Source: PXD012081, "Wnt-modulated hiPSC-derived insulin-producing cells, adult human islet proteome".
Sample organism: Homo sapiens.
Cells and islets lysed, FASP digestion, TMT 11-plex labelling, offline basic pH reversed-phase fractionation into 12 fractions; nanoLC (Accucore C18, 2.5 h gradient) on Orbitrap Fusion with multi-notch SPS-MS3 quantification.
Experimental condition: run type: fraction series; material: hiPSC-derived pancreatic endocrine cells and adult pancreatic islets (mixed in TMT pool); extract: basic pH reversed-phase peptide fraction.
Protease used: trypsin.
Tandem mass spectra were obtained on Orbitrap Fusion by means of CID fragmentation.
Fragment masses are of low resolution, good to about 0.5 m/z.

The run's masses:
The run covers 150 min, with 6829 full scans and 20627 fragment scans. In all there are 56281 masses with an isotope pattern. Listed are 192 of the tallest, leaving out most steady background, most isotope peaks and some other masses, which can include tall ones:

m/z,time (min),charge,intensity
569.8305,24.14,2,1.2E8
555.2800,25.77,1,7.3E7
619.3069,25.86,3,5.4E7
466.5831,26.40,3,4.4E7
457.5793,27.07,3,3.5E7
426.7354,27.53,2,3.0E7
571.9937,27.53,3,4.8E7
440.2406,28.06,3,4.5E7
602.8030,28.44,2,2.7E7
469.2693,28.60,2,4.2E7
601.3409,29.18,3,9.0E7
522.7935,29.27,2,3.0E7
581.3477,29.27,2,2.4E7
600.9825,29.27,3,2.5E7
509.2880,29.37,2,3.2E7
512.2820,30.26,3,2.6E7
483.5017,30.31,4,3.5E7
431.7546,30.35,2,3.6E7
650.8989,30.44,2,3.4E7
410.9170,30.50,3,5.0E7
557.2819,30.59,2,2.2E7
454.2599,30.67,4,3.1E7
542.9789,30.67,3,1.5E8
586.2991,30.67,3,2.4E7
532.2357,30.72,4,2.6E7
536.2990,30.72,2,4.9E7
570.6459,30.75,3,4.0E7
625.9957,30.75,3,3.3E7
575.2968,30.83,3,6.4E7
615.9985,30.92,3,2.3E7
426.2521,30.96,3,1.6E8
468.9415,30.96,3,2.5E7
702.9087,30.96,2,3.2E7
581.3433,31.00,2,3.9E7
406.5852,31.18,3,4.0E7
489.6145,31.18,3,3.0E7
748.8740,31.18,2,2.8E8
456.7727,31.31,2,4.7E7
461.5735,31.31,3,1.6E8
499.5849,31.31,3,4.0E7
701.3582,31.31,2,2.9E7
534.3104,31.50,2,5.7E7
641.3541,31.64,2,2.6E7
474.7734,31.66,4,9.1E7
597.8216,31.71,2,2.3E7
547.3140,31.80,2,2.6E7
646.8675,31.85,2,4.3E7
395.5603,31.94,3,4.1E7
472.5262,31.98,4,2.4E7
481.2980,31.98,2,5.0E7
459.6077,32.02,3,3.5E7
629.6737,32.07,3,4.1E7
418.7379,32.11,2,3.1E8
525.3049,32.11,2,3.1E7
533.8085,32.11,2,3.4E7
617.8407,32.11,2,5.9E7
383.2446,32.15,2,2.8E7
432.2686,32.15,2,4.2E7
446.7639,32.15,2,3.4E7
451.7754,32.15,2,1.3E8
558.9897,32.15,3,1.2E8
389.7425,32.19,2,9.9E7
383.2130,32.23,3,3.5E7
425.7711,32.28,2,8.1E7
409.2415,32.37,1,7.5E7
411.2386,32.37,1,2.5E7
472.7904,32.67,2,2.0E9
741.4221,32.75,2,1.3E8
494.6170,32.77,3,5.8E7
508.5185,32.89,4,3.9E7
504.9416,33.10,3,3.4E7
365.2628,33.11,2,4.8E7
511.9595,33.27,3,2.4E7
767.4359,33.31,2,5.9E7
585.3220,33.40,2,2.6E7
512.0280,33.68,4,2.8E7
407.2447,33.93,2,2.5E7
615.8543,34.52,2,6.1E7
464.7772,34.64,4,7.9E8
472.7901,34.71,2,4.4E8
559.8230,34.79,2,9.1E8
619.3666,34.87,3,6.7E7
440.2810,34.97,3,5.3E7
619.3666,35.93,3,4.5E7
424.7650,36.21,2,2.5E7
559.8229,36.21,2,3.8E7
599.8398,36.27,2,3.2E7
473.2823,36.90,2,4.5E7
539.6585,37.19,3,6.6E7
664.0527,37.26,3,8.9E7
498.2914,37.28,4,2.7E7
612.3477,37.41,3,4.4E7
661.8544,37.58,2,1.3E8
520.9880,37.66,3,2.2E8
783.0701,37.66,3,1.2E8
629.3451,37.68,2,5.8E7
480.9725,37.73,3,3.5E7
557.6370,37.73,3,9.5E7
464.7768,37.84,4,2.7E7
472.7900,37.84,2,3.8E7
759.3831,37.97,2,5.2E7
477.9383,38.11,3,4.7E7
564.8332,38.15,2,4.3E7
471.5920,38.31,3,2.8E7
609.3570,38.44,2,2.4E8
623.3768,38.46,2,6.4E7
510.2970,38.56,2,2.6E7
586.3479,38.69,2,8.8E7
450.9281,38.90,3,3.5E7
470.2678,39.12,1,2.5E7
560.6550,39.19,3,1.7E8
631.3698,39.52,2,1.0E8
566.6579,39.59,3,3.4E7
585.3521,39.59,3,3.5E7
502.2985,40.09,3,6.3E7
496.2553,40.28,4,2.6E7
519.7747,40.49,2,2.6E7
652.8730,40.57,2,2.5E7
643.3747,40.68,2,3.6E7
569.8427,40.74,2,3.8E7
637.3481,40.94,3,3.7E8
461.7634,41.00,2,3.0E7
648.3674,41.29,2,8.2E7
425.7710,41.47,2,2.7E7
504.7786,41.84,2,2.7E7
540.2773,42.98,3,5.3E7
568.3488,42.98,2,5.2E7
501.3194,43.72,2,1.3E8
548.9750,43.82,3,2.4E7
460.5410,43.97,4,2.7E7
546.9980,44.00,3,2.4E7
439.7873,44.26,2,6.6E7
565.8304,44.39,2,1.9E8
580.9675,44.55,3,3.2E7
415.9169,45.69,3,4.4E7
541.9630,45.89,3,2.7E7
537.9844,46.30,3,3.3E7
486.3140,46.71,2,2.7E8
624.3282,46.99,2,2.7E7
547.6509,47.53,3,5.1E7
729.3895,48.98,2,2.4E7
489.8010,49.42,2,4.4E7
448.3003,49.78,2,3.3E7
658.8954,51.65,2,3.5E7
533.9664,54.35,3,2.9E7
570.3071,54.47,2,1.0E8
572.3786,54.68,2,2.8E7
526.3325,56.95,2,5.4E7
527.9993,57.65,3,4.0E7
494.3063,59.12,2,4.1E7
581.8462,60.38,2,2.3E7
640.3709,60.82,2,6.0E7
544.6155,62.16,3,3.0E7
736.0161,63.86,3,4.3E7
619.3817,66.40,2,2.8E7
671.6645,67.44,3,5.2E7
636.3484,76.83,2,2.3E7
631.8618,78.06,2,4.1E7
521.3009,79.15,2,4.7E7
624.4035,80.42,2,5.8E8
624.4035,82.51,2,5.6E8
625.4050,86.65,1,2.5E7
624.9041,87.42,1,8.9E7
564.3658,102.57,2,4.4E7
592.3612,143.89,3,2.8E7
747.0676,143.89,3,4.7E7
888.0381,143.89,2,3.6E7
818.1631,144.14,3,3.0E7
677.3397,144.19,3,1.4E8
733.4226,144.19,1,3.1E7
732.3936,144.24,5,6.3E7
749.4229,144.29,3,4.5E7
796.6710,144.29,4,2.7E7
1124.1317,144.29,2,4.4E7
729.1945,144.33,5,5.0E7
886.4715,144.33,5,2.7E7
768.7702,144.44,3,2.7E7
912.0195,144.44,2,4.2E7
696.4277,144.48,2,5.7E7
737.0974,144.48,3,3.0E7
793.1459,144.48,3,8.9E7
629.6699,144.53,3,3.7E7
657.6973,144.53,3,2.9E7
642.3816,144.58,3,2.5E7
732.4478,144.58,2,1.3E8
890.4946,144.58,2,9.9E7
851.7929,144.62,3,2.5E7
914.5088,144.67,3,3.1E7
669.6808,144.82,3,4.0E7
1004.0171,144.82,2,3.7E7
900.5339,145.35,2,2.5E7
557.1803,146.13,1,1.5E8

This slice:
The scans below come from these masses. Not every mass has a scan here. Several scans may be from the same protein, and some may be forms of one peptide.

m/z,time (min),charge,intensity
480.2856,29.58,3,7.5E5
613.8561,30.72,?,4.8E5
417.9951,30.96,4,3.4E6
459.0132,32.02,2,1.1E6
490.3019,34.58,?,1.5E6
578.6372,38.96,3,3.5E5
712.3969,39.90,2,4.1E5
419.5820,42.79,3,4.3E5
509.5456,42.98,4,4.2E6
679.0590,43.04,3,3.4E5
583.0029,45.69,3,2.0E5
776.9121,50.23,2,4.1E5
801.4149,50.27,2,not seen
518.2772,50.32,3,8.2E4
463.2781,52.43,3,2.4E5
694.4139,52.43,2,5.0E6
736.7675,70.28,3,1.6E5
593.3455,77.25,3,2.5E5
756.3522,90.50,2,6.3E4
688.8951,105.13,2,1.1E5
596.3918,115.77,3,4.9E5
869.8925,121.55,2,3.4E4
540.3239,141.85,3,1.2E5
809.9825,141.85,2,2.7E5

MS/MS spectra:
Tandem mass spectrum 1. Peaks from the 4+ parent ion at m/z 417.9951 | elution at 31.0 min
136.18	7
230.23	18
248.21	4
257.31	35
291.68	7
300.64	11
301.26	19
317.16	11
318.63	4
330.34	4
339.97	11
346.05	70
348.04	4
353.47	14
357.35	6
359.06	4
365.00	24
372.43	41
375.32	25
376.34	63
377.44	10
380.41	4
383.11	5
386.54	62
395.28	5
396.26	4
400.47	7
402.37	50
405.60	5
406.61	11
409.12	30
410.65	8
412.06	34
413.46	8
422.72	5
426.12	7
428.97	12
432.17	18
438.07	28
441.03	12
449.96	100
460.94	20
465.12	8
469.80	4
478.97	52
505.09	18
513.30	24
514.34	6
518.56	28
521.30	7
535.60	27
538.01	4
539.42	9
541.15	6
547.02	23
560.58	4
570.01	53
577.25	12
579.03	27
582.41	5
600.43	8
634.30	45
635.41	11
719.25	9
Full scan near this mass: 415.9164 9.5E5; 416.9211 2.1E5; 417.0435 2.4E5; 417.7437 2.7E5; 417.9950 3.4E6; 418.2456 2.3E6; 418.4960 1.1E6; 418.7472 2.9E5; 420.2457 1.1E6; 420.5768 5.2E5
Interpretation: [TMT6plex]-ALYGHGQISHK[TMT6plex]
Match confidence: near certain, 99%
Next best: -
Protein: Protachykinin-1 (TAC1, P20366)
Fragment ions:
m/z 136.18: Imm-Y
m/z 257.31: y2++
m/z 301.26: b1
m/z 346.05: y7+++
m/z 365.00: y8+++
m/z 376.34: y1
m/z 377.44: y1 M+1
m/z 386.54: b5++
m/z 432.17: b10+++
m/z 449.96: y6++
m/z 478.97: b7++
m/z 513.30: y2
m/z 514.34: y2 M+1
m/z 518.56: y7++
m/z 535.60: b8++
m/z 547.02: y8++
m/z 570.01: b9-H2O++
m/z 577.25: b3
m/z 579.03: b9++
m/z 582.41: y3-H2O
m/z 600.43: y3
m/z 634.30: b4
m/z 635.41: b4 M+1

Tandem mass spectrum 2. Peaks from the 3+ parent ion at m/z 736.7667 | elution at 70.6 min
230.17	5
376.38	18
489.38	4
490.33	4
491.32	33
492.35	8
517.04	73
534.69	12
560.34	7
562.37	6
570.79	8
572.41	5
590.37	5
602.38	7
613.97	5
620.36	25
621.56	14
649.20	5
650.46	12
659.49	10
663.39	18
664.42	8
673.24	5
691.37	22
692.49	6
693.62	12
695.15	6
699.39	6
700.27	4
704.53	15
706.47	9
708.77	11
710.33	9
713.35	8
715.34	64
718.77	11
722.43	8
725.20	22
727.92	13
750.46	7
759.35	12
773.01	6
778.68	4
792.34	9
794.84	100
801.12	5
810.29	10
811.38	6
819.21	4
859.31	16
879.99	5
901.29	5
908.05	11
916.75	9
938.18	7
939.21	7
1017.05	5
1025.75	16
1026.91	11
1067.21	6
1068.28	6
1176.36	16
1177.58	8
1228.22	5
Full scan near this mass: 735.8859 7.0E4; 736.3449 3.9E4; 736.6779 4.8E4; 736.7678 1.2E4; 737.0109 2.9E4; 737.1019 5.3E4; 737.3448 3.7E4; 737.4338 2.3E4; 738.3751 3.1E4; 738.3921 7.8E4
Interpretation: [TMT6plex]-AC[Carbamidomethyl]K[TMT6plex]VDSPTVTTTLK[TMT6plex]
Match confidence: near certain, 99%
Next best: -
Protein: Kinesin light chain 1 (KLC1, Q07866)
Fragment ions:
m/z 376.38: y1
m/z 489.38: y2
m/z 517.04: b5++
m/z 560.34: b6++
m/z 572.41: y3-H2O
m/z 590.37: y3
m/z 650.46: b8-H2O++
m/z 659.49: b8++
m/z 691.37: y4
m/z 692.49: y4 M+1
m/z 708.77: b9++
m/z 750.46: b10-H2O++
m/z 759.35: b10++
m/z 792.34: y5
m/z 810.29: b11++
m/z 908.05: b13-H2O++
m/z 916.75: b13++

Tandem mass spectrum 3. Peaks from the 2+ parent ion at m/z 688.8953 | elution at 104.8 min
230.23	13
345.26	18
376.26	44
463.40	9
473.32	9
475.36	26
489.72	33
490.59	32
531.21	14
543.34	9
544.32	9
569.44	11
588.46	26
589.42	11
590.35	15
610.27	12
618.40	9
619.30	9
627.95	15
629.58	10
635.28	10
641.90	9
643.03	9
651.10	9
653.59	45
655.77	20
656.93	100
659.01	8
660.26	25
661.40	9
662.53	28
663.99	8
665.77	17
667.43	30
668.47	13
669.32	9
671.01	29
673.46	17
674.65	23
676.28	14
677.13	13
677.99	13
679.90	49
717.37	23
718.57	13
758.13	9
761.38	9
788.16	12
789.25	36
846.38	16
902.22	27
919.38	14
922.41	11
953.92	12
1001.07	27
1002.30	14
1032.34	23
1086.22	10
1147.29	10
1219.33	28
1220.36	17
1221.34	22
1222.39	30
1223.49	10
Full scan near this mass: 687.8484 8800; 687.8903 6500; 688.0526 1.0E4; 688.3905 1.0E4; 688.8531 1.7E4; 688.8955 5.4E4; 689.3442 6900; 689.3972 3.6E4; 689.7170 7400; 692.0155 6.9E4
Interpretation: [TMT6plex]-DWEEIVK[TMT6plex]
Match confidence: near certain, 99%
Next best: -
Protein: Non-structural maintenance of chromosomes element 4 homolog A (NSMCE4A, Q9NXX6)
Fragment ions:
m/z 345.26: b1
m/z 376.26: y1
m/z 475.36: y2
m/z 531.21: b2
m/z 588.46: y3
m/z 589.42: y3 M+1
m/z 660.26: b3
m/z 661.40: b3 M+1
m/z 679.90: precursor-H2O++
m/z 717.37: y4
m/z 789.25: b4
m/z 846.38: y5
m/z 902.22: b5
m/z 1032.34: y6

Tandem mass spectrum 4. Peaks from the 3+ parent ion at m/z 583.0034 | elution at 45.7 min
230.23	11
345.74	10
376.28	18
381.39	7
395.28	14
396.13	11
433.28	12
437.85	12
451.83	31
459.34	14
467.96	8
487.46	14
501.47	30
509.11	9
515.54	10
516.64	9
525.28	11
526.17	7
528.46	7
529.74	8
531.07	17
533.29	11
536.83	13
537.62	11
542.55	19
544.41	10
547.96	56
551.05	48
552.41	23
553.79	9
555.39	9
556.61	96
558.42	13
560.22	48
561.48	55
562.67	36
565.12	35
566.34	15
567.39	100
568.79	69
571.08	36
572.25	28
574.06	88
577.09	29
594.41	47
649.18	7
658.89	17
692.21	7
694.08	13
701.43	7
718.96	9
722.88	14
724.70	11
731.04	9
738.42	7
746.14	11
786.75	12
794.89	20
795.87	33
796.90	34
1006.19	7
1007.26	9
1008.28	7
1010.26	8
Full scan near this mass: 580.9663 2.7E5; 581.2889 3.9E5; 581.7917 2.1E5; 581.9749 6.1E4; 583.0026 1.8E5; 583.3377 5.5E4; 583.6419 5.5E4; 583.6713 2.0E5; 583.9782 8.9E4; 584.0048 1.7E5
Interpretation: [TMT6plex]-K[TMT6plex]MALVADEQQR
Match confidence: near certain, 99%
Next best: -
Protein: AT-rich interactive domain-containing protein 3A (ARID3A, Q99856)
Fragment ions:
m/z 395.28: b3++
m/z 451.83: b4++
m/z 501.47: b5++
m/z 515.54: y9++
m/z 536.83: b6++
m/z 560.22: y4
m/z 577.09: precursor-H2O+++
m/z 594.41: b7++
m/z 658.89: b8++
m/z 701.43: b2-NH3
m/z 722.88: b9++
m/z 746.14: y6

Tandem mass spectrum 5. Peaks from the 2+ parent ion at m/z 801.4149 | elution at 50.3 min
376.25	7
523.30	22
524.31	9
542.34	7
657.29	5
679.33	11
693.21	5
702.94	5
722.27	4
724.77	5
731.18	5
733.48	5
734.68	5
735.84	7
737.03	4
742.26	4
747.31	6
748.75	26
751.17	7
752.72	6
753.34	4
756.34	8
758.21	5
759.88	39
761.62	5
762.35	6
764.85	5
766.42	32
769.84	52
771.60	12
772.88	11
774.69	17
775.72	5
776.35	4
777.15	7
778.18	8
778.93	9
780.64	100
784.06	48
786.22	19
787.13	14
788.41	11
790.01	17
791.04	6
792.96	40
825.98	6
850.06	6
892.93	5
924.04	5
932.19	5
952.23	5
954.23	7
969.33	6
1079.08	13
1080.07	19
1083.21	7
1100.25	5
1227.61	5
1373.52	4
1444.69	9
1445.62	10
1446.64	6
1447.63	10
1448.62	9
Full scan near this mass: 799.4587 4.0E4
Interpretation: [TMT6plex]-ATTMSENDFK[TMT6plex]
Match confidence: very likely, 85%
Next best: -
Protein: Junctional adhesion molecule B (JAM2, P57087)
Fragment ions:
m/z 376.25: y1
m/z 523.30: y2
m/z 524.31: y2 M+1

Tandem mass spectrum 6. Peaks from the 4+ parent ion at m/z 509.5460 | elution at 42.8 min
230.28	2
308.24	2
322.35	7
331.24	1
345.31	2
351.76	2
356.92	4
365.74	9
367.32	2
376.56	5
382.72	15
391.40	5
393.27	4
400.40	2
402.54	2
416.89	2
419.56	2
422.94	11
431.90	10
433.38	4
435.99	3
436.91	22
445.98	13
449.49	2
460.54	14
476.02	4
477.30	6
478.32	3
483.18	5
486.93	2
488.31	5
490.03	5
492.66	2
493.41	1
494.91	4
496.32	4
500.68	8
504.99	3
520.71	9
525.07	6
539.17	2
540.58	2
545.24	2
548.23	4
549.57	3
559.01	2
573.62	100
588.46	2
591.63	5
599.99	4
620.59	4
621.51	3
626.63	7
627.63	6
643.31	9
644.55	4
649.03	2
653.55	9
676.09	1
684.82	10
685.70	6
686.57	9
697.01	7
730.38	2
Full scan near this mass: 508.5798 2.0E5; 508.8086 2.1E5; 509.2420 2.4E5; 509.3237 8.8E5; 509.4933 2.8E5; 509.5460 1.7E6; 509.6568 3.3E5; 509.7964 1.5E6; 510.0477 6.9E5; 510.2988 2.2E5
Interpretation: [TMT6plex]-YLHSC[Carbamidomethyl]PESVK[TMT6plex]K[TMT6plex]
Match confidence: near certain, 99%
Next best: -
Protein: 5'-nucleotidase domain-containing protein 1 (NT5DC1, Q5TFE4)
Fragment ions:
m/z 365.74: b4++
m/z 382.72: y6+++
m/z 393.27: b1
m/z 436.91: b5-H2O++
m/z 445.98: b5++
m/z 460.54: y4++
m/z 573.62: y6++
m/z 643.31: b3
m/z 653.55: y7++
m/z 730.38: b4

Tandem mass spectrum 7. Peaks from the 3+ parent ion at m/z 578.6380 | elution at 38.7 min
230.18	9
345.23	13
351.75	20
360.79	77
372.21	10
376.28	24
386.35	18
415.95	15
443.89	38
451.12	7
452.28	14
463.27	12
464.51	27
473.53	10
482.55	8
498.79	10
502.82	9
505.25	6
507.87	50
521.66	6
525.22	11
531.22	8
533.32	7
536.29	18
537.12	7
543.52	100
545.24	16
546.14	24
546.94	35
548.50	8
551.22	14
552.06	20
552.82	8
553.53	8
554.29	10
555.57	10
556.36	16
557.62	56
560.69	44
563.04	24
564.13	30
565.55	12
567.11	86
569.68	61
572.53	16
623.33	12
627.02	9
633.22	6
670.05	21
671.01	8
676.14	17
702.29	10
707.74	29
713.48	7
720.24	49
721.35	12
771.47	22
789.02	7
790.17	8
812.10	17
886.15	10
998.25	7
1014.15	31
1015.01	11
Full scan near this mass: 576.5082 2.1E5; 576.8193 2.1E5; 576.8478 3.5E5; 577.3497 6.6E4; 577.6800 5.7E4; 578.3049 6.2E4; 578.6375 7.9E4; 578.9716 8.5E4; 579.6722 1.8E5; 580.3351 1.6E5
Interpretation: [TMT6plex]-SM[Oxidation]PPLDQPSC[Carbamidomethyl]K[TMT6plex]
Match confidence: near certain, 99%
Next best: -
Protein: Endophilin-A2 (SH3GL1, Q99961)
Fragment ions:
m/z 360.79: y4++
m/z 376.28: y1
m/z 386.35: b5++
m/z 443.89: b6++
m/z 482.55: y6++
m/z 498.79: b7-H2O++
m/z 507.87: b7++
m/z 533.32: a3
m/z 536.29: y2
m/z 537.12: y2 M+1
m/z 556.36: b8++
m/z 623.33: y3
m/z 702.29: y4-H2O
m/z 720.24: y4
m/z 721.35: y4 M+1
m/z 771.47: b5

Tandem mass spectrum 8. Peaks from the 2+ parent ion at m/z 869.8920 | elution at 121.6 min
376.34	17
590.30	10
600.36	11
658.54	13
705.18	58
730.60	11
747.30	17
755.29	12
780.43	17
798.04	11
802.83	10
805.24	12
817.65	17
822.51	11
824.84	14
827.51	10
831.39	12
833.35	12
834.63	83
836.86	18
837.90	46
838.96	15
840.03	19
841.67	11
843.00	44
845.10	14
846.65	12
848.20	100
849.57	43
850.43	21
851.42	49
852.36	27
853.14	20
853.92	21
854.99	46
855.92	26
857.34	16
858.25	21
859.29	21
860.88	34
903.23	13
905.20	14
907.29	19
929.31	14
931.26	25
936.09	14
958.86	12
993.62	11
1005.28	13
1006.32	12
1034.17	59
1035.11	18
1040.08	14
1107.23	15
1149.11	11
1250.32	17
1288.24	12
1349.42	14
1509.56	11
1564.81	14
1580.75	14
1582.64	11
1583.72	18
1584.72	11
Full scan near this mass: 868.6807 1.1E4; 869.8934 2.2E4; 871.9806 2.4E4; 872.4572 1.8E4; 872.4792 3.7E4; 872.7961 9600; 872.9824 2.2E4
Interpretation: [TMT6plex]-C[Carbamidomethyl]VTDEC[Carbamidomethyl]FFFER
Match confidence: near certain, 99%
Next best: -
Protein: Fibroblast growth factor 2 (FGF2, P09038)
Fragment ions:
m/z 590.30: b3
m/z 705.18: b4
m/z 860.88: precursor-H2O++
m/z 905.20: y6
m/z 1034.17: y7
m/z 1035.11: y7 M+1
m/z 1149.11: y8
m/z 1250.32: y9
m/z 1288.24: b8
m/z 1349.42: y10

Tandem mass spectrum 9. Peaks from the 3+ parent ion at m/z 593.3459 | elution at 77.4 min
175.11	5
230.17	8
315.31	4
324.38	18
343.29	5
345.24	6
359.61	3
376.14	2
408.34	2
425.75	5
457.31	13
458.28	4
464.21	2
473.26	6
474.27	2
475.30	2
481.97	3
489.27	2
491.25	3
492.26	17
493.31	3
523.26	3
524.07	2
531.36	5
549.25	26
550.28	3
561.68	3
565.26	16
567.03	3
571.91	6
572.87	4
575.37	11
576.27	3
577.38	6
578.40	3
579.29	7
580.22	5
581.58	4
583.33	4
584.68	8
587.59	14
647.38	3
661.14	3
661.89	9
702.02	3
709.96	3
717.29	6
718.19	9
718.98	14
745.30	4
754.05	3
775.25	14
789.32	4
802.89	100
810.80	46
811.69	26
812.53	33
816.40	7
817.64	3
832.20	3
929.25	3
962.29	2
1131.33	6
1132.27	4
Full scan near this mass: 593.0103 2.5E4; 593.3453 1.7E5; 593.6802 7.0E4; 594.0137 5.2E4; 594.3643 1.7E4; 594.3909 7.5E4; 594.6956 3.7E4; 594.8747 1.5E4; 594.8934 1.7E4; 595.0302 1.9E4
Interpretation: [TMT6plex]-INPYVLSDK[TMT6plex]DR
Match confidence: near certain, 99%
Next best: -
Protein: Leucyl-cystinyl aminopeptidase (LNPEP, Q9UIQ6)
Fragment ions:
m/z 175.11: y1
m/z 324.38: y3++
m/z 343.29: b1
m/z 457.31: b2
m/z 458.28: b2 M+1
m/z 531.36: y7++
m/z 587.59: precursor-H2O+++
m/z 647.38: y3
m/z 717.29: b4
m/z 718.19: y10++
m/z 802.89: b10++
m/z 816.40: b5

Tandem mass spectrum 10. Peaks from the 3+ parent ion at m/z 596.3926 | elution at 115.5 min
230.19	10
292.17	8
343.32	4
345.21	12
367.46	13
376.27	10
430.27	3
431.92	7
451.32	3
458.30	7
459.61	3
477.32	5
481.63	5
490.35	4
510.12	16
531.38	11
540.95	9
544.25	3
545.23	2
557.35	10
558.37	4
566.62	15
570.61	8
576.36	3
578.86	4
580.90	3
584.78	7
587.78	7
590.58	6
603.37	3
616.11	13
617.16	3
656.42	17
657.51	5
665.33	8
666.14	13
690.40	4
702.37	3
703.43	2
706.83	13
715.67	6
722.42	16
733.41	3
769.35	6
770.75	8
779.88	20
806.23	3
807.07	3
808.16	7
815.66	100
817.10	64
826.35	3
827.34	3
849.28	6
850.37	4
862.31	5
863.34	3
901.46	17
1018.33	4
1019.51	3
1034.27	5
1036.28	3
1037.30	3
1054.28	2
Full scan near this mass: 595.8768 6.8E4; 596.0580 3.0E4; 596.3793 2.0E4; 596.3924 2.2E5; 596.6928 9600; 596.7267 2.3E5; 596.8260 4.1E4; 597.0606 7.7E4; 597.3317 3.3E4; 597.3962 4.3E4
Interpretation: [TMT6plex]-DIVVLGVEK[TMT6plex]K[TMT6plex]
Match confidence: near certain, 99%
Next best: -
Protein: Proteasome subunit alpha type-7 (PSMA7, O14818)
Fragment ions:
m/z 345.21: b1
m/z 367.46: y2++
m/z 376.27: y1
m/z 430.27: a2
m/z 458.30: b2
m/z 510.12: y5++
m/z 557.35: b3
m/z 558.37: b3 M+1
m/z 566.62: y6++
m/z 616.11: y7++
m/z 656.42: b4
m/z 657.51: b4 M+1
m/z 665.33: y8++
m/z 706.83: b9++
m/z 722.42: y9++

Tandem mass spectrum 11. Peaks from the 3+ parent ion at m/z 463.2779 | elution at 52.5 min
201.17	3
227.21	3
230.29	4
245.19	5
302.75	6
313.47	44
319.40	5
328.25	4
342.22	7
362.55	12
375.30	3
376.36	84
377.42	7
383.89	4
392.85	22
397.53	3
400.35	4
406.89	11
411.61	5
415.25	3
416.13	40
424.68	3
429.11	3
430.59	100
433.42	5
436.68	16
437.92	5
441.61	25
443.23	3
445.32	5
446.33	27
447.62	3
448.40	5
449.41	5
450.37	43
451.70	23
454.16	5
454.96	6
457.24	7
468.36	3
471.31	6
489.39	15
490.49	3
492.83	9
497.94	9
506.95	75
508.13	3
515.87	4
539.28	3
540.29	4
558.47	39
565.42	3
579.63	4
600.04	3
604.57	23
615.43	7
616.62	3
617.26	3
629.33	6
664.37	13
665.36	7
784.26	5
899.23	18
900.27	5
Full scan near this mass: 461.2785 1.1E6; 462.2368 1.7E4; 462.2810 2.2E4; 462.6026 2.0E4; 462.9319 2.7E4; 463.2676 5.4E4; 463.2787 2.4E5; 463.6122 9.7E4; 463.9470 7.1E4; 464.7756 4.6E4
Interpretation: [TMT6plex]-VAASPEDIK[TMT6plex]
Match confidence: near certain, 99%
Next best: -
Protein: Small ribosomal subunit protein mS27 (MRPS27, Q92552)
Fragment ions:
m/z 376.36: y1
m/z 377.42: y1 M+1
m/z 392.85: b6++
m/z 400.35: b2
m/z 406.89: y5-H2O++
m/z 416.13: y5++
m/z 441.61: b7-H2O++
m/z 450.37: b7++
m/z 489.39: y2
m/z 490.49: y2 M+1
m/z 497.94: b8-H2O++
m/z 506.95: b8++
m/z 558.47: b4
m/z 604.57: y3

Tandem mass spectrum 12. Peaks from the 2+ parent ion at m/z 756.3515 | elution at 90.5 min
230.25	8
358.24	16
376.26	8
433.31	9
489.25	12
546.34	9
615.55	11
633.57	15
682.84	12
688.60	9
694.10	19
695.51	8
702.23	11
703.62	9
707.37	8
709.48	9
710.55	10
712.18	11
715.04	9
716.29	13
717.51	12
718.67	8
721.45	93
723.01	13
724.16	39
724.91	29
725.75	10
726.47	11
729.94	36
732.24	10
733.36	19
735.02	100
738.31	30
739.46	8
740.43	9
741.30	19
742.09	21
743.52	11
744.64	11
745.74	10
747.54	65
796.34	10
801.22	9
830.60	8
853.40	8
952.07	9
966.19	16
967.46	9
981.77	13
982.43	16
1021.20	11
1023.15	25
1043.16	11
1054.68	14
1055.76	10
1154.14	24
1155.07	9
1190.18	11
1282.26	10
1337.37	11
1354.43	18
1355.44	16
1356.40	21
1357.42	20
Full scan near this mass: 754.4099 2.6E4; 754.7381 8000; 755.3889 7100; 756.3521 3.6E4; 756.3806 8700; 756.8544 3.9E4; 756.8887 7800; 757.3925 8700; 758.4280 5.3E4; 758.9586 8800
Interpretation: [TMT6plex]-QMGSYSC[Carbamidomethyl]FFR
Match confidence: near certain, 99%
Next best: -
Protein: Embigin (EMB, Q6PCB8)
Fragment ions:
m/z 358.24: b1
m/z 489.25: b2
m/z 546.34: b3
m/z 716.29: y5
m/z 747.54: precursor-H2O++
m/z 796.34: b5
m/z 966.19: y7
m/z 1023.15: y8
m/z 1043.16: b7
m/z 1337.37: b9

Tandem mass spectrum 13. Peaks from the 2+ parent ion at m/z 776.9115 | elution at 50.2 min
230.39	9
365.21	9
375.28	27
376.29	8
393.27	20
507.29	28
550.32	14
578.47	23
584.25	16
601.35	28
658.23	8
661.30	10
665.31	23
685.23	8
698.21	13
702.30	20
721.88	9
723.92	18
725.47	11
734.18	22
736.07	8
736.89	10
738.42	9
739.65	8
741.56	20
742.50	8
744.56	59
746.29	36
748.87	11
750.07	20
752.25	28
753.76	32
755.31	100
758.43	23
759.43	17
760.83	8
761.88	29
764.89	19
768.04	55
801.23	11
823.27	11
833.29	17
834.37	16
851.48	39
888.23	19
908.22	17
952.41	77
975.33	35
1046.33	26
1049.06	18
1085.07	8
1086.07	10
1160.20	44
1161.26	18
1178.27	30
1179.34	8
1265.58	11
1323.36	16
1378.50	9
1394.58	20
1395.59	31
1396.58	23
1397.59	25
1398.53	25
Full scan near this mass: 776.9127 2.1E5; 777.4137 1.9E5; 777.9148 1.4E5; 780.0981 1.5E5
Interpretation: [TMT6plex]-YNASSVTPESLR
Match confidence: near certain, 99%
Next best: -
Protein: Copper-transporting ATPase 1 (ATP7A, Q04656)
Fragment ions:
m/z 365.21: a1
m/z 375.28: y3
m/z 376.29: y3 M+1
m/z 393.27: b1
m/z 507.29: b2
m/z 550.32: a3
m/z 578.47: b3
m/z 584.25: y5-NH3
m/z 601.35: y5
m/z 665.31: b4
m/z 685.23: y6-NH3
m/z 702.30: y6
m/z 734.18: b5-H2O
m/z 752.25: b5
m/z 768.04: precursor-H2O++
m/z 801.23: y7
m/z 833.29: b6-H2O
m/z 851.48: b6
m/z 888.23: y8
m/z 952.41: b7
m/z 975.33: y9
m/z 1046.33: y10
m/z 1160.20: y11
m/z 1161.26: y11 M+1
m/z 1265.58: b10
m/z 1378.50: b11

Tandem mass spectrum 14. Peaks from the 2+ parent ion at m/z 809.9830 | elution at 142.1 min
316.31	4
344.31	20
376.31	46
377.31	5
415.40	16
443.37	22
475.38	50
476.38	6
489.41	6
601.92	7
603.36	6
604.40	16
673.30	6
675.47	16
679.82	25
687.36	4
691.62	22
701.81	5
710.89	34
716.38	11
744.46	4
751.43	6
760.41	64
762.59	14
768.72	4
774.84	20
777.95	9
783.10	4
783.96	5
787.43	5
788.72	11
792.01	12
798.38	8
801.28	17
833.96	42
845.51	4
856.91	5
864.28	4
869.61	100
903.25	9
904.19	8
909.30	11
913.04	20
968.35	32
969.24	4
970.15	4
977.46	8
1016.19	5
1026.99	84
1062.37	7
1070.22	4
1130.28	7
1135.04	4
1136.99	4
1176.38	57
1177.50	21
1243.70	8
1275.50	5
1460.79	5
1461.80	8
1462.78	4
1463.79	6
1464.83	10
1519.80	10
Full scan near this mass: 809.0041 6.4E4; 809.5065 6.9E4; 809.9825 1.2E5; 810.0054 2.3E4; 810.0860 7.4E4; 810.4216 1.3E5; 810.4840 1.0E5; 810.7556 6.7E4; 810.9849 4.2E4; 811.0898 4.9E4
Interpretation: [TMT6plex]-NVPFSELNLK[TMT6plex]
Match confidence: near certain, 99%
Next best: -
Protein: Zinc finger protein 638 (ZNF638, Q14966)
Fragment ions:
m/z 316.31: a1
m/z 344.31: b1
m/z 376.31: y1
m/z 377.31: y1 M+1
m/z 415.40: a2
m/z 443.37: b2
m/z 489.41: y2
m/z 603.36: y3
m/z 687.36: b4
m/z 716.38: y4
m/z 801.28: precursor-H2O++
m/z 845.51: y5
m/z 1176.38: y8
m/z 1177.50: y8 M+1
m/z 1243.70: b9

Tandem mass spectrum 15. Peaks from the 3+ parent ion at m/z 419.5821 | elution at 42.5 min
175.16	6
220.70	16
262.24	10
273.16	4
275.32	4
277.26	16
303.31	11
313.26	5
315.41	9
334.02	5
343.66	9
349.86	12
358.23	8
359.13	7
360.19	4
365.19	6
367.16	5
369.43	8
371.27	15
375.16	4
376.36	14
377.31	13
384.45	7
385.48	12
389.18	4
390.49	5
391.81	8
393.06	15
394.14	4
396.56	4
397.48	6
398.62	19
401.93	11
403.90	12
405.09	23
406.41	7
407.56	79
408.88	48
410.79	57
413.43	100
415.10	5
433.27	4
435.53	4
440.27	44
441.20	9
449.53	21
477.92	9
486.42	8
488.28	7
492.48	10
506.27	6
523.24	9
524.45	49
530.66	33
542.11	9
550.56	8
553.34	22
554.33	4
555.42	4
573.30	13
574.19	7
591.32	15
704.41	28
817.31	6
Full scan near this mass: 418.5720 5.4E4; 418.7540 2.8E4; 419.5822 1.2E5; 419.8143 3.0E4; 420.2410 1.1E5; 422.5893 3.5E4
Interpretation: [TMT6plex]-YPTLLHQR
Match confidence: near certain, 99%
Next best: -
Protein: Lysophospholipase D GDPD1 (GDPD1, Q8N9F7)
Fragment ions:
m/z 175.16: y1
m/z 220.70: y3++
m/z 277.26: y4++
m/z 303.31: y2
m/z 365.19: a1
m/z 384.45: y6++
m/z 440.27: y3
m/z 441.20: y3 M+1
m/z 477.92: b6++
m/z 542.11: b7++
m/z 553.34: y4
m/z 554.33: y4 M+1
m/z 573.30: b3-H2O
m/z 591.32: b3
m/z 704.41: b4

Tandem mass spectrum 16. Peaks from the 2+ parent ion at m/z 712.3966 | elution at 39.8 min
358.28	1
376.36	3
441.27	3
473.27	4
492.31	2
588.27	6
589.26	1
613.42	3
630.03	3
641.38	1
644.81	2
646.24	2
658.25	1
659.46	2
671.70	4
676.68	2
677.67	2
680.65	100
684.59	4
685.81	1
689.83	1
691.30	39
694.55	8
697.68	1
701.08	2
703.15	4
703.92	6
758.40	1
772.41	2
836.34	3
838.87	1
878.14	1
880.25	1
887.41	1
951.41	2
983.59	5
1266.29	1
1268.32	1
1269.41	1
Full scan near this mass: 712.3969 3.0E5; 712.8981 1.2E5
Interpretation: [TMT6plex]-QDDLM[Oxidation]TVK[TMT6plex]
Match confidence: very likely, 90%
Next best: -
Protein: Calcium uptake protein 2, mitochondrial (MICU2, Q8IYU8)
Fragment ions:
m/z 376.36: y1
m/z 473.27: b2
m/z 588.27: b3
m/z 589.26: b3 M+1
m/z 836.34: y5
m/z 951.41: y6

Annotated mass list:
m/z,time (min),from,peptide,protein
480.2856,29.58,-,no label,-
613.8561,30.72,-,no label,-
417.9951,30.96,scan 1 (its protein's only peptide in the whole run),[TMT6plex]-ALYGHGQISHK[TMT6plex],TAC1 (rests on one peptide)
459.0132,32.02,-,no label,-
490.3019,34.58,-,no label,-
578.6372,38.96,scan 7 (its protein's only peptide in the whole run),[TMT6plex]-SM[Oxidation]PPLDQPSC[Carbamidomethyl]K[TMT6plex],SH3GL1 (rests on one peptide)
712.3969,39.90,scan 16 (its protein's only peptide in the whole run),[TMT6plex]-QDDLM[Oxidation]TVK[TMT6plex],MICU2 (rests on one peptide)
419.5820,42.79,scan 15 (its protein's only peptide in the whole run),[TMT6plex]-YPTLLHQR,GDPD1 (rests on one peptide)
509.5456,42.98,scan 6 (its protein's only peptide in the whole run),[TMT6plex]-YLHSC[Carbamidomethyl]PESVK[TMT6plex]K[TMT6plex],NT5DC1 (rests on one peptide)
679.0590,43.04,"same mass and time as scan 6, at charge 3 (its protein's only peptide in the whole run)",[TMT6plex]-YLHSC[Carbamidomethyl]PESVK[TMT6plex]K[TMT6plex],NT5DC1 (rests on one peptide)
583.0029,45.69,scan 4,[TMT6plex]-K[TMT6plex]MALVADEQQR,ARID3A
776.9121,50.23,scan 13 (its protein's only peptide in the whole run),[TMT6plex]-YNASSVTPESLR,ATP7A (rests on one peptide)
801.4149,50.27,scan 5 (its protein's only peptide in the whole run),[TMT6plex]-ATTMSENDFK[TMT6plex],JAM2 (rests on one peptide)
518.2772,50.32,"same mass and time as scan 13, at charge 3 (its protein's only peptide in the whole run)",[TMT6plex]-YNASSVTPESLR,ATP7A (rests on one peptide)
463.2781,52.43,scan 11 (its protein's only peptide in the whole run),[TMT6plex]-VAASPEDIK[TMT6plex],MRPS27 (rests on one peptide)
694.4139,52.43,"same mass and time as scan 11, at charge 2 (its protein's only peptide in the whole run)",[TMT6plex]-VAASPEDIK[TMT6plex],MRPS27 (rests on one peptide)
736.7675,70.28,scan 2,[TMT6plex]-AC[Carbamidomethyl]K[TMT6plex]VDSPTVTTTLK[TMT6plex],KLC1
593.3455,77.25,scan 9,[TMT6plex]-INPYVLSDK[TMT6plex]DR,LNPEP
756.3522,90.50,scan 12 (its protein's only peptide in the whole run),[TMT6plex]-QMGSYSC[Carbamidomethyl]FFR,EMB (rests on one peptide)
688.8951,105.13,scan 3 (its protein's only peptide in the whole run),[TMT6plex]-DWEEIVK[TMT6plex],NSMCE4A (rests on one peptide)
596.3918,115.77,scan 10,[TMT6plex]-DIVVLGVEK[TMT6plex]K[TMT6plex],PSMA7
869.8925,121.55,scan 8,[TMT6plex]-C[Carbamidomethyl]VTDEC[Carbamidomethyl]FFFER,FGF2
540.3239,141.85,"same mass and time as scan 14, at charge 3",[TMT6plex]-NVPFSELNLK[TMT6plex],ZNF638
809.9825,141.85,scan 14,[TMT6plex]-NVPFSELNLK[TMT6plex],ZNF638